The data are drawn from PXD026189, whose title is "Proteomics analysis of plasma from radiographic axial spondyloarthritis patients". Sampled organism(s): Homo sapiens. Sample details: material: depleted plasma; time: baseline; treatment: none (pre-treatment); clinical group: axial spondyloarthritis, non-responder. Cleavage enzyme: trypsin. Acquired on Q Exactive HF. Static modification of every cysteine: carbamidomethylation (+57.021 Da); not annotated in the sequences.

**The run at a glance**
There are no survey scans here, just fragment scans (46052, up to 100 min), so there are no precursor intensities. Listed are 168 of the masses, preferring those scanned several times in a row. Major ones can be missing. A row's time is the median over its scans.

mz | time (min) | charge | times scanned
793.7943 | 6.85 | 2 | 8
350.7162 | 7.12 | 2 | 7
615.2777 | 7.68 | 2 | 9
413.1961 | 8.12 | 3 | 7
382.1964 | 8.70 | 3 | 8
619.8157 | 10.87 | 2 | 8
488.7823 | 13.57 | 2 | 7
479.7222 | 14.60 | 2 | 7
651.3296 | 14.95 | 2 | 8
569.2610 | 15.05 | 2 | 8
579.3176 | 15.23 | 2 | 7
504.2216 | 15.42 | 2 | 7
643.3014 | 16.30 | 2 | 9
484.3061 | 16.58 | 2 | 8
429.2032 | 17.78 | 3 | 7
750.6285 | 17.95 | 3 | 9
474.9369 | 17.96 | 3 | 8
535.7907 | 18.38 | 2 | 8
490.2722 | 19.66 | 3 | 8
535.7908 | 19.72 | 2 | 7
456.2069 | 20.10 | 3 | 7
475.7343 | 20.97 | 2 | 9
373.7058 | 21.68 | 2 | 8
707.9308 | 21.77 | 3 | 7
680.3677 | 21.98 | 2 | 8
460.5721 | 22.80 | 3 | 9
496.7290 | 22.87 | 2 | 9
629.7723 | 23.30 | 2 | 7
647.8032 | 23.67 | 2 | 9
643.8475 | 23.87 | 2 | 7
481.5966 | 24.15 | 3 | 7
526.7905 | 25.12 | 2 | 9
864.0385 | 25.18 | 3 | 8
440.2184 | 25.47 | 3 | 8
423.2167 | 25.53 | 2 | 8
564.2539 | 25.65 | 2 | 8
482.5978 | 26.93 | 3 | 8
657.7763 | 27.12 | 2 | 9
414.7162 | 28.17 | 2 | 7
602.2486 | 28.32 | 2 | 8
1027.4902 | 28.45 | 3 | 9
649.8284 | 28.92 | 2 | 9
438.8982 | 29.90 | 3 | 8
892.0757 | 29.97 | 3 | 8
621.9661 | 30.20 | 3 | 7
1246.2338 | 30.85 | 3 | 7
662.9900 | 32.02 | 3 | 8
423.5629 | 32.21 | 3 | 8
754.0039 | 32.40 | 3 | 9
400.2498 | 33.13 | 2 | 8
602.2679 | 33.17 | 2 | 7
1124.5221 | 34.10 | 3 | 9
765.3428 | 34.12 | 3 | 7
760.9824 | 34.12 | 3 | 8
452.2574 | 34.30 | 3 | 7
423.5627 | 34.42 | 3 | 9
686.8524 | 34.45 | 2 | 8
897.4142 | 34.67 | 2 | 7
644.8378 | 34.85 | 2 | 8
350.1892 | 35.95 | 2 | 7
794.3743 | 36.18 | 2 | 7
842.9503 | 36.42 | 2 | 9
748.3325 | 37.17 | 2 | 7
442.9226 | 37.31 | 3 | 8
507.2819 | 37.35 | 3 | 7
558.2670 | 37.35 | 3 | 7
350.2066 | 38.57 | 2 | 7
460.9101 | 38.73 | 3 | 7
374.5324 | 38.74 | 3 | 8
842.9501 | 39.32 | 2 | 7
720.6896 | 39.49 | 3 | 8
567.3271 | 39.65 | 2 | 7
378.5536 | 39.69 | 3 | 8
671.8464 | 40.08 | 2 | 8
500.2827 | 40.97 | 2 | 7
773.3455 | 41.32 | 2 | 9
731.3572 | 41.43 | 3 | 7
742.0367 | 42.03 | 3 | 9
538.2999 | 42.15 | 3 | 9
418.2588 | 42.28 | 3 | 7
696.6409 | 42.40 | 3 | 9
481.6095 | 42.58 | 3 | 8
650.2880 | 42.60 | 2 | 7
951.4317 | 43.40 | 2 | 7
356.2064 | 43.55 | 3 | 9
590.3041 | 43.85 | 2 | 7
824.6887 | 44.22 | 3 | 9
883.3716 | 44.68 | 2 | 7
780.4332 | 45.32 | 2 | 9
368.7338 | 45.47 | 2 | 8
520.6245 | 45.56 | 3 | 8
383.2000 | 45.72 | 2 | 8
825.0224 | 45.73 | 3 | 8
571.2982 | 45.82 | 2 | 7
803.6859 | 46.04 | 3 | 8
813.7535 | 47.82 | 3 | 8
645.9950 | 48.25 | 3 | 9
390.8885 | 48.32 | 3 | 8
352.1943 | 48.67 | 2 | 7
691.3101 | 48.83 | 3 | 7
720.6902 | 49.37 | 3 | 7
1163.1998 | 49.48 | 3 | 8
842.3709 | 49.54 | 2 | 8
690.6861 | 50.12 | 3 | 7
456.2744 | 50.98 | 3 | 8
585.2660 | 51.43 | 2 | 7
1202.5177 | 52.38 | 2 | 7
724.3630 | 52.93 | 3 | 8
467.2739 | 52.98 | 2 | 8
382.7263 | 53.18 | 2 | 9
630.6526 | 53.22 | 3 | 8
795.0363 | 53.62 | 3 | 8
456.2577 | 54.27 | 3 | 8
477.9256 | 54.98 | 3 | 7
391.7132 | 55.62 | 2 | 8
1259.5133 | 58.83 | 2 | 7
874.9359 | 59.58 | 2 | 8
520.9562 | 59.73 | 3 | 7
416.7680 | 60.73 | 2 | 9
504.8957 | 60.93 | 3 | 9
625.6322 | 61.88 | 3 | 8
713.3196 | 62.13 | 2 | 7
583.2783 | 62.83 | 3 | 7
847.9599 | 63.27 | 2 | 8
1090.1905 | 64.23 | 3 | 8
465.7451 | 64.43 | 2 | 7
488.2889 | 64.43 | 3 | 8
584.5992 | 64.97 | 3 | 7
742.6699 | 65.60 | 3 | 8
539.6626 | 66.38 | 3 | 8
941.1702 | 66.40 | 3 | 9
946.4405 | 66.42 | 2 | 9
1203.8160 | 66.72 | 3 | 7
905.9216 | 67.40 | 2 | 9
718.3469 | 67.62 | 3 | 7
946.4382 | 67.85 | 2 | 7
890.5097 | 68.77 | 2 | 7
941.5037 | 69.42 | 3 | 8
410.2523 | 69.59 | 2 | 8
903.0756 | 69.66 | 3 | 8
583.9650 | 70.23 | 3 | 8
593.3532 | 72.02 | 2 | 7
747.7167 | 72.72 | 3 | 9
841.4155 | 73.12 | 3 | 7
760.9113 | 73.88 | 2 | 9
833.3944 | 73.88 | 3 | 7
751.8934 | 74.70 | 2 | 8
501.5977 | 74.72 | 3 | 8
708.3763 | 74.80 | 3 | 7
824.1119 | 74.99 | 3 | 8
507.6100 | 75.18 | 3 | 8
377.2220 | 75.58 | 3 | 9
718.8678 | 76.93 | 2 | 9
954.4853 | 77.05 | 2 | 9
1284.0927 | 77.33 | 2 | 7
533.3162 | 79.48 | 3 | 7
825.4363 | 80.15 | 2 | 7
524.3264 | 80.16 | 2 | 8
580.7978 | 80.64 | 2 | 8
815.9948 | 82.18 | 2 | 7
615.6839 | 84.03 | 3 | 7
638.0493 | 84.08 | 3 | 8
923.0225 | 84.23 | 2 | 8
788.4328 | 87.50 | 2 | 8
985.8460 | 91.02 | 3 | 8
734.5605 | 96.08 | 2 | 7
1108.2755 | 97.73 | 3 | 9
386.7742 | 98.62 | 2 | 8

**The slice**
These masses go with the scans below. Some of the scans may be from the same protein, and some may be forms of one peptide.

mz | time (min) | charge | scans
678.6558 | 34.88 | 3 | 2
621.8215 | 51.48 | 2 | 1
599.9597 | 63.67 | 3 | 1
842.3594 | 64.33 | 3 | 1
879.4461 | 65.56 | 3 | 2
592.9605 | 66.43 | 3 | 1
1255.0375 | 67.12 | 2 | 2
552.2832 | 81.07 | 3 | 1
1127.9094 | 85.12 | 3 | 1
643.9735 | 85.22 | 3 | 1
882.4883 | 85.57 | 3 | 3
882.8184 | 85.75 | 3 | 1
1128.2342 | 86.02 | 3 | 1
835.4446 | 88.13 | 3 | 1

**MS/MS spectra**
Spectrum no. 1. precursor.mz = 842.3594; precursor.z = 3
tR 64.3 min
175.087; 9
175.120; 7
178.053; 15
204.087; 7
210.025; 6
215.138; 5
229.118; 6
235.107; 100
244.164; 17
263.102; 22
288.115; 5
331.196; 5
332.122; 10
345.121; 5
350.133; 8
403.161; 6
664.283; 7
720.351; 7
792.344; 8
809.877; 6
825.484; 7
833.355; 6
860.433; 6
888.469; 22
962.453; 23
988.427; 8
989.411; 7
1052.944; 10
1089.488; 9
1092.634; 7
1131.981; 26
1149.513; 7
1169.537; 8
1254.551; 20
Peak annotations:
664.28	y5
792.34	y6
962.45	y8
1254.55	y10
988.43	y16(2+)
1052.94	y17(2+)
1131.98	y19(2+)
263.10	b2
350.13	b3
332.12	b3-18
403.16	b4-18
235.11	a2
288.12	internal SAE
Shortlist:
#1 DFSAEYEEDGKYEGLQEW(ox)EGK (35%)
From: Apolipoprotein B-100 (APOB, P04114), if the peptide is right

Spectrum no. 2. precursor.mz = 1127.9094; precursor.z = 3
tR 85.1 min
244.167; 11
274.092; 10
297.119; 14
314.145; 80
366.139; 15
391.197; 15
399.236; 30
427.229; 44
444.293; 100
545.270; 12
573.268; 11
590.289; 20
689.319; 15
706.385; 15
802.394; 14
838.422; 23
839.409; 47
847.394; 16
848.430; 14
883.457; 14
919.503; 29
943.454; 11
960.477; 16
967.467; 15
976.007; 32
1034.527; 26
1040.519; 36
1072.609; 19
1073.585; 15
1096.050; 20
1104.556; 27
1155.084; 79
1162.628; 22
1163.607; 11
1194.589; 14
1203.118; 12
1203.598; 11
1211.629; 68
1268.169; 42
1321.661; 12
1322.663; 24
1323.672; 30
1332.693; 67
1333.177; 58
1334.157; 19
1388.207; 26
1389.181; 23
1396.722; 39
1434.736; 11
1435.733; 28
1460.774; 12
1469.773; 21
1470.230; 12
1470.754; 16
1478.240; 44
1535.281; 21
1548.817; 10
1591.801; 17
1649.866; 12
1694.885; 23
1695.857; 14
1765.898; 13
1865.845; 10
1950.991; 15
Peak annotations:
444.29	y4
706.39	y6
919.50	y8
1034.53	y9
1162.63	y10
1460.77	y13
1694.89	y15
1765.90	y16
883.46	y16(2+)
1950.99	y18
976.01	y18(2+)
1040.52	y19(2+)
1104.56	y20(2+)
1155.08	y21(2+)
1211.63	y22(2+)
1268.17	y23(2+)
1332.69	y24(2+)
1396.72	y25(2+)
1478.24	y26(2+)
1591.80	y28(2+)
314.15	b3
427.23	b4
590.29	b5
847.39	b7
960.48	b8
1096.05	y20-17(2+)
1203.12	y22-17(2+)
1323.67	y24-18(2+)
1388.21	y25-17(2+)
297.12	b3-17
573.27	b5-17
943.45	b8-17
399.24	a4
391.20	internal NLY
Shortlist:
#1 AQNLYQELLTQEGQASFQGLKDNVFDGLVR (99%)
From: Apolipoprotein B-100 (APOB, P04114)

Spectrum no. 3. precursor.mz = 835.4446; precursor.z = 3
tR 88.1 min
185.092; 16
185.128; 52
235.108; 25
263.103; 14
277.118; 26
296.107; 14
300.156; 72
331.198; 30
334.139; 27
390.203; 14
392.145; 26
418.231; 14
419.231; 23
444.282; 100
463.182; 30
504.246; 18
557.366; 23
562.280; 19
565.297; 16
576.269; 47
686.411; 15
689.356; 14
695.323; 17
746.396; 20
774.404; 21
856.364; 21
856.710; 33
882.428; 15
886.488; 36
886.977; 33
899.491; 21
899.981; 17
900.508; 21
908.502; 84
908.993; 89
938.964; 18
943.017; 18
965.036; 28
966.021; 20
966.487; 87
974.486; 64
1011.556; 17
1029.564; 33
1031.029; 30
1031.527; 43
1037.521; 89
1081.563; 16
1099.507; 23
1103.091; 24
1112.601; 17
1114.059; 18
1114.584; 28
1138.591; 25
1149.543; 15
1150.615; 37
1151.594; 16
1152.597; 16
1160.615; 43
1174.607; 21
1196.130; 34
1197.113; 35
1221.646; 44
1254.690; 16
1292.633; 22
Peak annotations:
444.28	y4
557.37	y5
686.41	y6
1292.63	y11
908.50	y16(2+)
965.04	y17(2+)
1029.56	y18(2+)
1103.09	y19(2+)
1160.62	y20(2+)
1196.13	y21(2+)
185.13	b2
300.16	b3
576.27	b5
689.36	b6
899.49	y16-18(2+)
899.98	y16-17(2+)
1151.59	y20-18(2+)
334.14	internal ADF
390.20	internal FEL
392.15	internal DFE
463.18	internal ADFE
Shortlist:
#1 IADFELPTIIVPEQTIEIPSIK with a calcium ion in place of two protons (+37.947 Da); the site is not settled (40%)
From: Apolipoprotein B-100 (APOB, P04114), if the peptide is right

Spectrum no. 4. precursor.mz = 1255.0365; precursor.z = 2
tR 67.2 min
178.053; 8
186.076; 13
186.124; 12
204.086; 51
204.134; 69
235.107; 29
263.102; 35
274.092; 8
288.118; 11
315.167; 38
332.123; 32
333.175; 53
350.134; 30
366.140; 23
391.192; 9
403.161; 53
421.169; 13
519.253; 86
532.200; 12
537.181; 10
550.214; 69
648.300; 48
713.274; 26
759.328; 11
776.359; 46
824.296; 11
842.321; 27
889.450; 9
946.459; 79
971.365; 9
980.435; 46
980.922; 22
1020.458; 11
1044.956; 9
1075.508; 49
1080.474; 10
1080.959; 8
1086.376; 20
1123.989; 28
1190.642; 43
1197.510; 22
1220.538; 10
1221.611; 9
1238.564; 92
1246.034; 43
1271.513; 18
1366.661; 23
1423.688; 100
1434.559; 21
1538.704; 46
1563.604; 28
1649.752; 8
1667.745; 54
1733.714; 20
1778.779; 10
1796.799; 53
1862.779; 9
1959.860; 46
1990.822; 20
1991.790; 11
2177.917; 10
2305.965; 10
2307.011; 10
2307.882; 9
Peak annotations:
204.13	y2
333.18	y3
519.25	y4
648.30	y5
776.36	y6
889.45	y7
946.46	y8
1075.51	y9
1238.56	y10
1366.66	y11
1423.69	y12
1538.70	y13
1667.75	y14
1796.80	y15
1959.86	y16
980.44	y16(2+)
1044.96	y17(2+)
1080.47	y18(2+)
1123.99	y19(2+)
1197.51	y20(2+)
263.10	b2
350.13	b3
421.17	b4
550.21	b5
713.27	b6
842.32	b7
971.37	b8
1086.38	b9
1271.51	b11
1434.56	b12
1563.60	b13
1733.71	b15
1990.82	b17
2305.97	b19
186.12	y2-18
315.17	y3-18
759.33	y6-17
1220.54	y10-18
1649.75	y14-18
1778.78	y15-18
332.12	b3-18
403.16	b4-18
532.20	b5-18
824.30	b7-18
235.11	a2
1246.03	p-18(2+)
288.12	internal SAE
537.18	internal YEED
Shortlist:
#1 DFSAEYEEDGKYEGLQEWEGK (99%)
From: Apolipoprotein B-100 (APOB, P04114)

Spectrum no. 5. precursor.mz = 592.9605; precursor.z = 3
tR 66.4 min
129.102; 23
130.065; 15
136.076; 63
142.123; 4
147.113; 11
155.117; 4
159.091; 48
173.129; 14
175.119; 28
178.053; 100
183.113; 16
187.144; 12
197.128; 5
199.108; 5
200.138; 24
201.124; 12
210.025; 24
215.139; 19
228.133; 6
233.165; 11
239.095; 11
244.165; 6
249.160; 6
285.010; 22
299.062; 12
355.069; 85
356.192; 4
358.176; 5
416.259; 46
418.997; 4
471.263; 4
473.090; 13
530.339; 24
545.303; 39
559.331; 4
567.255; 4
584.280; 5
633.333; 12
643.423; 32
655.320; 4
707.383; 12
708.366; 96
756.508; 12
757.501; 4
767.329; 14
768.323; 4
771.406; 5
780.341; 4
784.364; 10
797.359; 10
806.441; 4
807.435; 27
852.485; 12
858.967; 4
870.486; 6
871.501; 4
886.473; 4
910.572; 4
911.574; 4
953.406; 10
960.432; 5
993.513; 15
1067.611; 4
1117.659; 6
Peak annotations:
175.12	y1
416.26	y4
545.30	y5
708.37	y6
807.44	y7
993.51	y8
228.13	b2
356.19	b3
584.28	b5
655.32	b6
784.36	b7
567.26	b5-17
767.33	b7-17
953.41	b8-17
200.14	a2
136.08	imm. Y
159.09	imm. W
Shortlist:
#1 NLQNNAEWVYQ(deam)GAIR (99%)
From: Apolipoprotein B-100 (APOB, P04114)

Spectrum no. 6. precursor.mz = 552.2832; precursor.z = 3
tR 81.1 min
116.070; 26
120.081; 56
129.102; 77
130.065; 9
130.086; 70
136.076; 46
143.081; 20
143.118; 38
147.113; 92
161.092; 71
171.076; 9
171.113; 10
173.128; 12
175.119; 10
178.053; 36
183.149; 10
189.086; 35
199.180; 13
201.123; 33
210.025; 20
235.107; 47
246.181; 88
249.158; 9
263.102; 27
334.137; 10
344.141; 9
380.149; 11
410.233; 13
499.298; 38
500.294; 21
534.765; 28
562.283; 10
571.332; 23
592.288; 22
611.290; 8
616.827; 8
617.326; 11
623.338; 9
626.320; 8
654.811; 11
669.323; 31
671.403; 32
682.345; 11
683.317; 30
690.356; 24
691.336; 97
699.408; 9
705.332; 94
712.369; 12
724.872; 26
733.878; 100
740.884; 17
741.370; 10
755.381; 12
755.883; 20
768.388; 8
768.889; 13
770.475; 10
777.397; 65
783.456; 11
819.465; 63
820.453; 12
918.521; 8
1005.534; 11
Peak annotations:
147.11	y1
246.18	y2
616.83	y11(2+)
690.36	y12(2+)
733.88	y13(2+)
777.40	y14(2+)
189.09	b2
129.10	y1-18
130.09	y1-17
724.87	y13-18(2+)
768.39	y14-18(2+)
768.89	y14-17(2+)
171.08	b2-18
161.09	a2
120.08	imm. F
617.33	y11(2+) iso1
Shortlist:
#1 TSSFALNLPTLPEVK plus a calcium ion in place of two protons (+37.947 Da), site not determined (40%)
From: Apolipoprotein B-100 (APOB, P04114), if the peptide is right

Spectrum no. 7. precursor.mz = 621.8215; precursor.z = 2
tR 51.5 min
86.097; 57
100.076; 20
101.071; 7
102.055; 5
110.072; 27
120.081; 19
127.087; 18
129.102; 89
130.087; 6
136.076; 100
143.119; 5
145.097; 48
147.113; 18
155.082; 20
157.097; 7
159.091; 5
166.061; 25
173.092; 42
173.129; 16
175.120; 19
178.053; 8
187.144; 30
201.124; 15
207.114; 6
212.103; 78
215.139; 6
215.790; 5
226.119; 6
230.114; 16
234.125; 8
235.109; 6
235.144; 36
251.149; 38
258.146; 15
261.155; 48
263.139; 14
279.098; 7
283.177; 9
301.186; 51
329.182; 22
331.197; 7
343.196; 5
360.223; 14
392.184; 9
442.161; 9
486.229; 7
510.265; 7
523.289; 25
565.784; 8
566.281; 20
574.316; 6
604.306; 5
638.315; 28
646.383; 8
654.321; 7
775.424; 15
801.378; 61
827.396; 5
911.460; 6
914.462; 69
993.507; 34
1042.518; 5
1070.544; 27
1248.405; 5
Peak annotations:
147.11	y1
261.16	y2
360.22	y3
523.29	y4
638.32	y5
801.38	y6
914.46	y7
1070.54	y9
173.09	b2
230.11	b3
329.18	b4
129.10	y1-18
130.09	y1-17
343.20	y3-17
392.18	y6-18(2+)
155.08	b2-18
212.10	b3-18
145.10	a2
301.19	a4
157.10	internal GV
235.14	internal YV-28
258.15	internal TGV
263.14	internal YV
279.10	internal YD
442.16	internal YDY
86.10	imm. L/I
136.08	imm. Y
Shortlist:
#1 ATGVLYDYVNK (99%)
From: Apolipoprotein B-100 (APOB, P04114)

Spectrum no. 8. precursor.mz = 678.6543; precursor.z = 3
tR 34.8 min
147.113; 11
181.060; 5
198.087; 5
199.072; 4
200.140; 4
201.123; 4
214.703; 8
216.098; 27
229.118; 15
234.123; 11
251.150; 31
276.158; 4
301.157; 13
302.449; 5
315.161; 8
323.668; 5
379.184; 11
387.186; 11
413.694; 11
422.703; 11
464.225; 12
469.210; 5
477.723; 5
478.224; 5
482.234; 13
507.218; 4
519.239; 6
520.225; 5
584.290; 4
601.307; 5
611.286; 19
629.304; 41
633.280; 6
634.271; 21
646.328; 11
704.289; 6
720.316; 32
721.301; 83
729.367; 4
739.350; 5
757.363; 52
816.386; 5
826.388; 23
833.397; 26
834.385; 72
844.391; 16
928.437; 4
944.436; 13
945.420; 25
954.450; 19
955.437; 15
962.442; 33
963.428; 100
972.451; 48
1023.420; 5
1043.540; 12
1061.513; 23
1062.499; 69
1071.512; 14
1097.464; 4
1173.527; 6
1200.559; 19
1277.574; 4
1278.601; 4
Peak annotations:
147.11	y1
276.16	y2
519.24	y4
634.27	y5
721.30	y6
834.39	y7
963.43	y8
1062.50	y9
1277.57	y11
251.15	b2
482.23	b5
629.30	b6
315.16	b6(2+)
757.36	b7
379.18	b7(2+)
844.39	b8
422.70	b8(2+)
972.45	b9
1071.51	b10
1200.56	b11
944.44	b17(2+)
387.19	y3-17
816.39	y7-18
945.42	y8-18
1173.53	y10-17
464.23	b5-18
611.29	b6-18
739.35	b7-18
826.39	b8-18
413.69	b8-18(2+)
954.45	b9-18
955.44	b9-17
477.72	b9-18(2+)
478.22	b9-17(2+)
601.31	a6
729.37	a7
198.09	internal QS-18
201.12	internal LS
216.10	internal QS
229.12	internal VE
Shortlist:
#1 IHSGSFQSQVELSN(deam)DQEK (50%)
#2 IHSGSFQSQVELSNDQ(deam)EK (45%)
From: Apolipoprotein B-100 (APOB, P04114)

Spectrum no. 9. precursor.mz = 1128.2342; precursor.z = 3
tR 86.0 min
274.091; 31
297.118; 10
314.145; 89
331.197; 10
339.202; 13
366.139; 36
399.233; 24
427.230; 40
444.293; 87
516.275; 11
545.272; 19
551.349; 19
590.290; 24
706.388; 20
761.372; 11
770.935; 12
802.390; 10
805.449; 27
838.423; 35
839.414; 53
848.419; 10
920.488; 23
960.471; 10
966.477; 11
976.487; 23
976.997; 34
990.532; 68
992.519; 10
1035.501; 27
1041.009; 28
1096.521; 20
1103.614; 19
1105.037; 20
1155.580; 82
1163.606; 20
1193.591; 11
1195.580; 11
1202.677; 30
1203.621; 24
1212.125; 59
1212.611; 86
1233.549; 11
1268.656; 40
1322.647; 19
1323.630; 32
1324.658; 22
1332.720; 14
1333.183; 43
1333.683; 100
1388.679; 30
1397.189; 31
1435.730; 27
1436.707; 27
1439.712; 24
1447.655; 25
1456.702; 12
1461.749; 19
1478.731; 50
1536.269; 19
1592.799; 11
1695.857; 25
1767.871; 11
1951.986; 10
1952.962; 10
Relative to scan 2, the neutral mass is about 0.97 Da heavier. Shared peaks include scan 2's b3, b4, b5, b8, y4 and y6. Shifted by that mass: scan 2's y8 to 920.49, y9 to 1035.50, y10 to 1163.61, y13 to 1461.75, y15 to 1695.86.
Peak annotations:
444.29	y4
706.39	y6
805.45	y7
920.49	y8
1035.50	y9
1163.61	y10
1461.75	y13
1695.86	y15
1951.99	y18
976.49	y18(2+)
1041.01	y19(2+)
1105.04	y20(2+)
1155.58	y21(2+)
1212.13	y22(2+)
1268.66	y23(2+)
1333.18	y24(2+)
1397.19	y25(2+)
1478.73	y26(2+)
314.15	b3
427.23	b4
590.29	b5
960.47	b8
1096.52	y20-17(2+)
1203.62	y22-17(2+)
1324.66	y24-17(2+)
1388.68	y25-17(2+)
297.12	b3-17
399.23	a4
977.00	y18(2+) iso1
1333.68	y24(2+) iso1
Shortlist:
#1 AQNLYQELLTQEGQASFQGLKDN(deam)VFDGLVR (98%)
From: Apolipoprotein B-100 (APOB, P04114)

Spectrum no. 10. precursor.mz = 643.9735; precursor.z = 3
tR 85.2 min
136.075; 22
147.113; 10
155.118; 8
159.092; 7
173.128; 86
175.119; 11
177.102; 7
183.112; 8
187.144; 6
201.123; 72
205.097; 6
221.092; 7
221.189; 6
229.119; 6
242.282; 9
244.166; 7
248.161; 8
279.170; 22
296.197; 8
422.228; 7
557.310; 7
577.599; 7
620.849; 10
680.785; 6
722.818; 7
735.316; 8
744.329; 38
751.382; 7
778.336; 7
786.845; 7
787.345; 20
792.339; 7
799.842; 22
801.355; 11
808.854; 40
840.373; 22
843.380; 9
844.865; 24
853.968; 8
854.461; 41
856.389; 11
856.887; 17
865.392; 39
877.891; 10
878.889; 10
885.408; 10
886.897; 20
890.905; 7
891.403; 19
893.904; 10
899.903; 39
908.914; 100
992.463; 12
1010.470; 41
Peak annotations:
147.11	y1
248.16	y2
422.23	y4
744.33	y13(2+)
808.85	y14(2+)
865.39	y15(2+)
908.91	y16(2+)
201.12	b2
159.09	y3-18(2+)
799.84	y14-18(2+)
856.39	y15-18(2+)
856.89	y15-17(2+)
899.90	y16-18(2+)
183.11	b2-18
296.20	b3-18
173.13	a2
136.08	imm. Y
Shortlist:
#1 LSLESLTSYFSIESSTK with a potassium ion in place of a proton (+37.956 Da) (unlocalised) (20%)
#2 LSLGSAGERGEAEGCPPSR (15%)
From: Apolipoprotein B-100 (APOB, P04114), if the peptide is right

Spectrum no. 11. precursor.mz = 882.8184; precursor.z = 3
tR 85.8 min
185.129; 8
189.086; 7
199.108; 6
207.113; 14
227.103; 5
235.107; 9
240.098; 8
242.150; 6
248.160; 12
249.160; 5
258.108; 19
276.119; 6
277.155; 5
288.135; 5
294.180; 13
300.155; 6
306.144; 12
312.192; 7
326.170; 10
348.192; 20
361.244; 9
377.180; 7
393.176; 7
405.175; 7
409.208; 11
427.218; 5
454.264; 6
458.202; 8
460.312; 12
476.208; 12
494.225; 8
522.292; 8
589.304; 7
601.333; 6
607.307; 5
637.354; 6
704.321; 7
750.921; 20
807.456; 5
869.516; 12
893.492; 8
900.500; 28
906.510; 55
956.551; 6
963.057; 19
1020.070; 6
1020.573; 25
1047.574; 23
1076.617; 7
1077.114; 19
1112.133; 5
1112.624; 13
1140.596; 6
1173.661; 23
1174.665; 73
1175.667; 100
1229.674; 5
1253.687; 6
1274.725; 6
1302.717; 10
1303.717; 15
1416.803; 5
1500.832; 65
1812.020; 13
Peak annotations:
248.16	y2
361.24	y3
460.31	y4
900.50	y8
1047.57	y9
1175.67	y10
1274.73	y11
1500.83	y13
750.92	y13(2+)
807.46	y14(2+)
1812.02	y16
906.51	y16(2+)
963.06	y17(2+)
1020.57	y18(2+)
1077.11	y19(2+)
1112.62	y20(2+)
1229.67	y22(2+)
189.09	b2
276.12	b3
494.23	b5
607.31	b6
258.11	b3-18
405.18	b4-18
476.21	b5-18
589.30	b6-18
704.32	b7-18
185.13	internal AL
199.11	internal PT
207.11	internal SF-28
227.10	internal PE
235.11	internal SF
288.14	internal SFA-18
294.18	internal LPT-18
300.16	internal ALN(deam)
306.14	internal SFA
312.19	internal LPT
326.17	internal N(deam)LP
393.18	internal SSFA
427.22	internal N(deam)LPT
454.26	internal PEVK
601.33	internal PEVKF
637.35	internal PTLPEV
Shortlist:
#1 TSSFALN(deam)LPTLPEVKFPEVDVLTK (65%)
#2 TSSFALNLPTLPEVKFPEVDVLTK via the M+1 peak (30%)
From: Apolipoprotein B-100 (APOB, P04114)

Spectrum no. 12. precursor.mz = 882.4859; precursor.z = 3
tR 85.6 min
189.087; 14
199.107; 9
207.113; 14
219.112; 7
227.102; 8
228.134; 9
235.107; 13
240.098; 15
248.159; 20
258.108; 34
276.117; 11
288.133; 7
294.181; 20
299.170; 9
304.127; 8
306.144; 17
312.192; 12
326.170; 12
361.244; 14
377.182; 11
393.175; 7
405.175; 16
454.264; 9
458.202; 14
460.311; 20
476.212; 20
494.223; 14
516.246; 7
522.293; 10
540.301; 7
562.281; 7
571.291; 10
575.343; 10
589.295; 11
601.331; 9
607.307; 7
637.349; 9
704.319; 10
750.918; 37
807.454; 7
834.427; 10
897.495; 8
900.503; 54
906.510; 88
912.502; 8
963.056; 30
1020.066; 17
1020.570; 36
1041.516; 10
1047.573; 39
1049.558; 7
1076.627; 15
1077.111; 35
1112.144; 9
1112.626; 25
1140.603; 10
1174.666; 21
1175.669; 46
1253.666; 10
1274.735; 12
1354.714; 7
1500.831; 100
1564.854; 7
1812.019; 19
Peak annotations:
248.16	y2
361.24	y3
460.31	y4
575.34	y5
900.50	y8
1047.57	y9
1175.67	y10
1274.74	y11
1500.83	y13
750.92	y13(2+)
807.45	y14(2+)
1812.02	y16
906.51	y16(2+)
963.06	y17(2+)
1020.07	y18(2+)
1076.63	y19(2+)
1112.14	y20(2+)
189.09	b2
276.12	b3
494.22	b5
607.31	b6
834.43	b8
897.50	y16-18(2+)
258.11	b3-18
405.18	b4-18
476.21	b5-18
589.30	b6-18
704.32	b7-17
199.11	internal PT
207.11	internal SF-28
219.11	internal FA
227.10	internal PE
228.13	internal LN
235.11	internal SF
288.13	internal SFA-18
294.18	internal LPT-18
299.17	internal ALN
306.14	internal SFA
312.19	internal LPT
326.17	internal PEV
393.18	internal SSFA
454.26	internal PEVK
601.33	internal PEVKF
1020.57	y18(2+) iso1
Shortlist:
#1 TSSFALNLPTLPEVKFPEVDVLTK (99%)
From: Apolipoprotein B-100 (APOB, P04114)

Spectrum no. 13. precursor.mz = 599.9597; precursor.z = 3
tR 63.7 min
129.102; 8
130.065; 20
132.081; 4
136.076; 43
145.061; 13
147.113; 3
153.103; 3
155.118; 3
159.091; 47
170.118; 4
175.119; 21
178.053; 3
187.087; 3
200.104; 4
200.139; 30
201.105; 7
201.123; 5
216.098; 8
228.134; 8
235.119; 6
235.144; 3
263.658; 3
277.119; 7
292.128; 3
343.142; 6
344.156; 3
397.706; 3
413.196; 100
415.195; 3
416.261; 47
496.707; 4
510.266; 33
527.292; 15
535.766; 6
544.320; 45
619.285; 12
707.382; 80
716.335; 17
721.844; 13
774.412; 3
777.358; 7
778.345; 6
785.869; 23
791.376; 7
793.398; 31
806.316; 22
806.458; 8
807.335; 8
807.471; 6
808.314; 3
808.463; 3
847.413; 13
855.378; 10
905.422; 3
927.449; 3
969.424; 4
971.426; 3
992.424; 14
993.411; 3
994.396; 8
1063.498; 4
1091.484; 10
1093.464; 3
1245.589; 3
Relative to scan 5, the neutral mass is about 21.00 Da heavier. Recurring here: scan 5's b2, y1 and y4.
Peak annotations:
175.12	y1
416.26	y4
544.32	y5
707.38	y6
806.46	y7
721.84	y12(2+)
785.87	y13(2+)
228.13	b2
992.42	b8
1091.48	b9
527.29	y5-17
777.36	y13-17(2+)
200.14	a2
1063.50	a9
292.13	internal YQ
136.08	imm. Y
159.09	imm. W
Shortlist:
#1 NLQNNAEWVYQGAIR and a sodium ion in place of a proton (+21.982 Da), position not fixed by the fragments (90%)
From: Apolipoprotein B-100 (APOB, P04114)

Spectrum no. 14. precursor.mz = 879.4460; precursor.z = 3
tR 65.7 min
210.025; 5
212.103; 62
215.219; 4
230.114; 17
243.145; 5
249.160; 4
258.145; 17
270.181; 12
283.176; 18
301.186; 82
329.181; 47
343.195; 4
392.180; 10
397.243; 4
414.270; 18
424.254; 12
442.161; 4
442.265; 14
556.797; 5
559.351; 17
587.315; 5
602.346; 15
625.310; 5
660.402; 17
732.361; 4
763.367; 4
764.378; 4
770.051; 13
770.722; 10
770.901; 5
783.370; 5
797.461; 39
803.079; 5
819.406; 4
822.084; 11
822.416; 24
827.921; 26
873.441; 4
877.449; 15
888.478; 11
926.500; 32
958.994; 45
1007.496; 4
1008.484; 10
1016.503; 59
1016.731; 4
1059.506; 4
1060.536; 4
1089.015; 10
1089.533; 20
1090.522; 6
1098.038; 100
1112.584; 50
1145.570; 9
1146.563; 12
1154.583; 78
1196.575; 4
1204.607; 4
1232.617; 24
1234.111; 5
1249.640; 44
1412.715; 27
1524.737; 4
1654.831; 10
Compared with scan 7, this peptide measures about 1393.69 Da heavier. Recurring here: scan 7's b3 and b4. Shifted by that mass: that scan's y2 to 1654.83 (y13 here).
Peak annotations:
559.35	y5
660.40	y6
797.46	y7
926.50	y8
1112.58	y9
556.80	y9(2+)
1249.64	y10
1412.72	y11
770.90	y12(2+)
1654.83	y13
827.92	y13(2+)
877.45	y14(2+)
958.99	y15(2+)
1016.50	y16(2+)
1098.04	y17(2+)
1154.58	y18(2+)
803.08	y19(3+)
1232.62	y20(2+)
822.08	y20(3+)
230.11	b3
329.18	b4
442.27	b5
1524.74	b13
819.41	y13-17(2+)
1007.50	y16-18(2+)
1089.02	y17-18(2+)
1089.53	y17-17(2+)
1145.57	y18-18(2+)
212.10	b3-18
424.25	b5-18
587.32	b6-18
1059.51	b18-17(2+)
301.19	a4
414.27	a5
873.44	p-18(3+)
243.15	internal NK
258.15	internal TGV
270.18	internal GVL
392.18	internal LYD
442.16	internal YDY
822.42	y20(3+) iso1
Shortlist:
#1 ATGVLYDYVNKYHWEHTGLTLR (99%)
From: Apolipoprotein B-100 (APOB, P04114)

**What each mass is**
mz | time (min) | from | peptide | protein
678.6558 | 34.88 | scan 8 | IHSGSFQSQVELSN(deam)DQEK (site uncertain) | APOB
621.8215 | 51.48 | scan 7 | ATGVLYDYVNK | APOB
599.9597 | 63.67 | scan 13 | NLQNNAEWVYQGAIR plus a sodium ion in place of a proton (+21.982 Da), site not determined | APOB
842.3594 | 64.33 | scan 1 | DFSAEYEEDGKYEGLQEW(ox)EGK (only a guess) | APOB, if the peptide is right
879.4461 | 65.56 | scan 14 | ATGVLYDYVNKYHWEHTGLTLR | APOB
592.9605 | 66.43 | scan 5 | NLQNNAEWVYQ(deam)GAIR | APOB
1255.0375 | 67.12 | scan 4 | DFSAEYEEDGKYEGLQEWEGK | APOB
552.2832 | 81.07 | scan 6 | TSSFALNLPTLPEVK with a calcium ion in place of two protons (+37.947 Da); the site is not settled (only a guess) | APOB, if the peptide is right
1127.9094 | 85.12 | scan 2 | AQNLYQELLTQEGQASFQGLKDNVFDGLVR | APOB
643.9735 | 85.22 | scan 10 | LSLESLTSYFSIESSTK plus a potassium ion in place of a proton (+37.956 Da), site not determined (only a guess) | APOB, if the peptide is right
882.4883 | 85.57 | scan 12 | TSSFALNLPTLPEVKFPEVDVLTK | APOB
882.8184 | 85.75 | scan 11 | TSSFALN(deam)LPTLPEVKFPEVDVLTK (uncertain) | APOB
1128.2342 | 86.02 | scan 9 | AQNLYQELLTQEGQASFQGLKDN(deam)VFDGLVR | APOB
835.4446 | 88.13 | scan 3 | IADFELPTIIVPEQTIEIPSIK and a calcium ion in place of two protons (+37.947 Da), position not fixed by the fragments (only a guess) | APOB, if the peptide is right

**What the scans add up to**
- Scans 2, 4, 5, 7, 8, 9, 11, 12, 13 and 14: 7 peptides of Apolipoprotein B-100 (APOB, P04114). These scans cover residues 3639-3656, 3776-3799, 3953-3973, 4077-4098, 4107-4121 and 4148-4177 of its 4563 residues. Scans 1, 3, 6 and 10 may belong here too.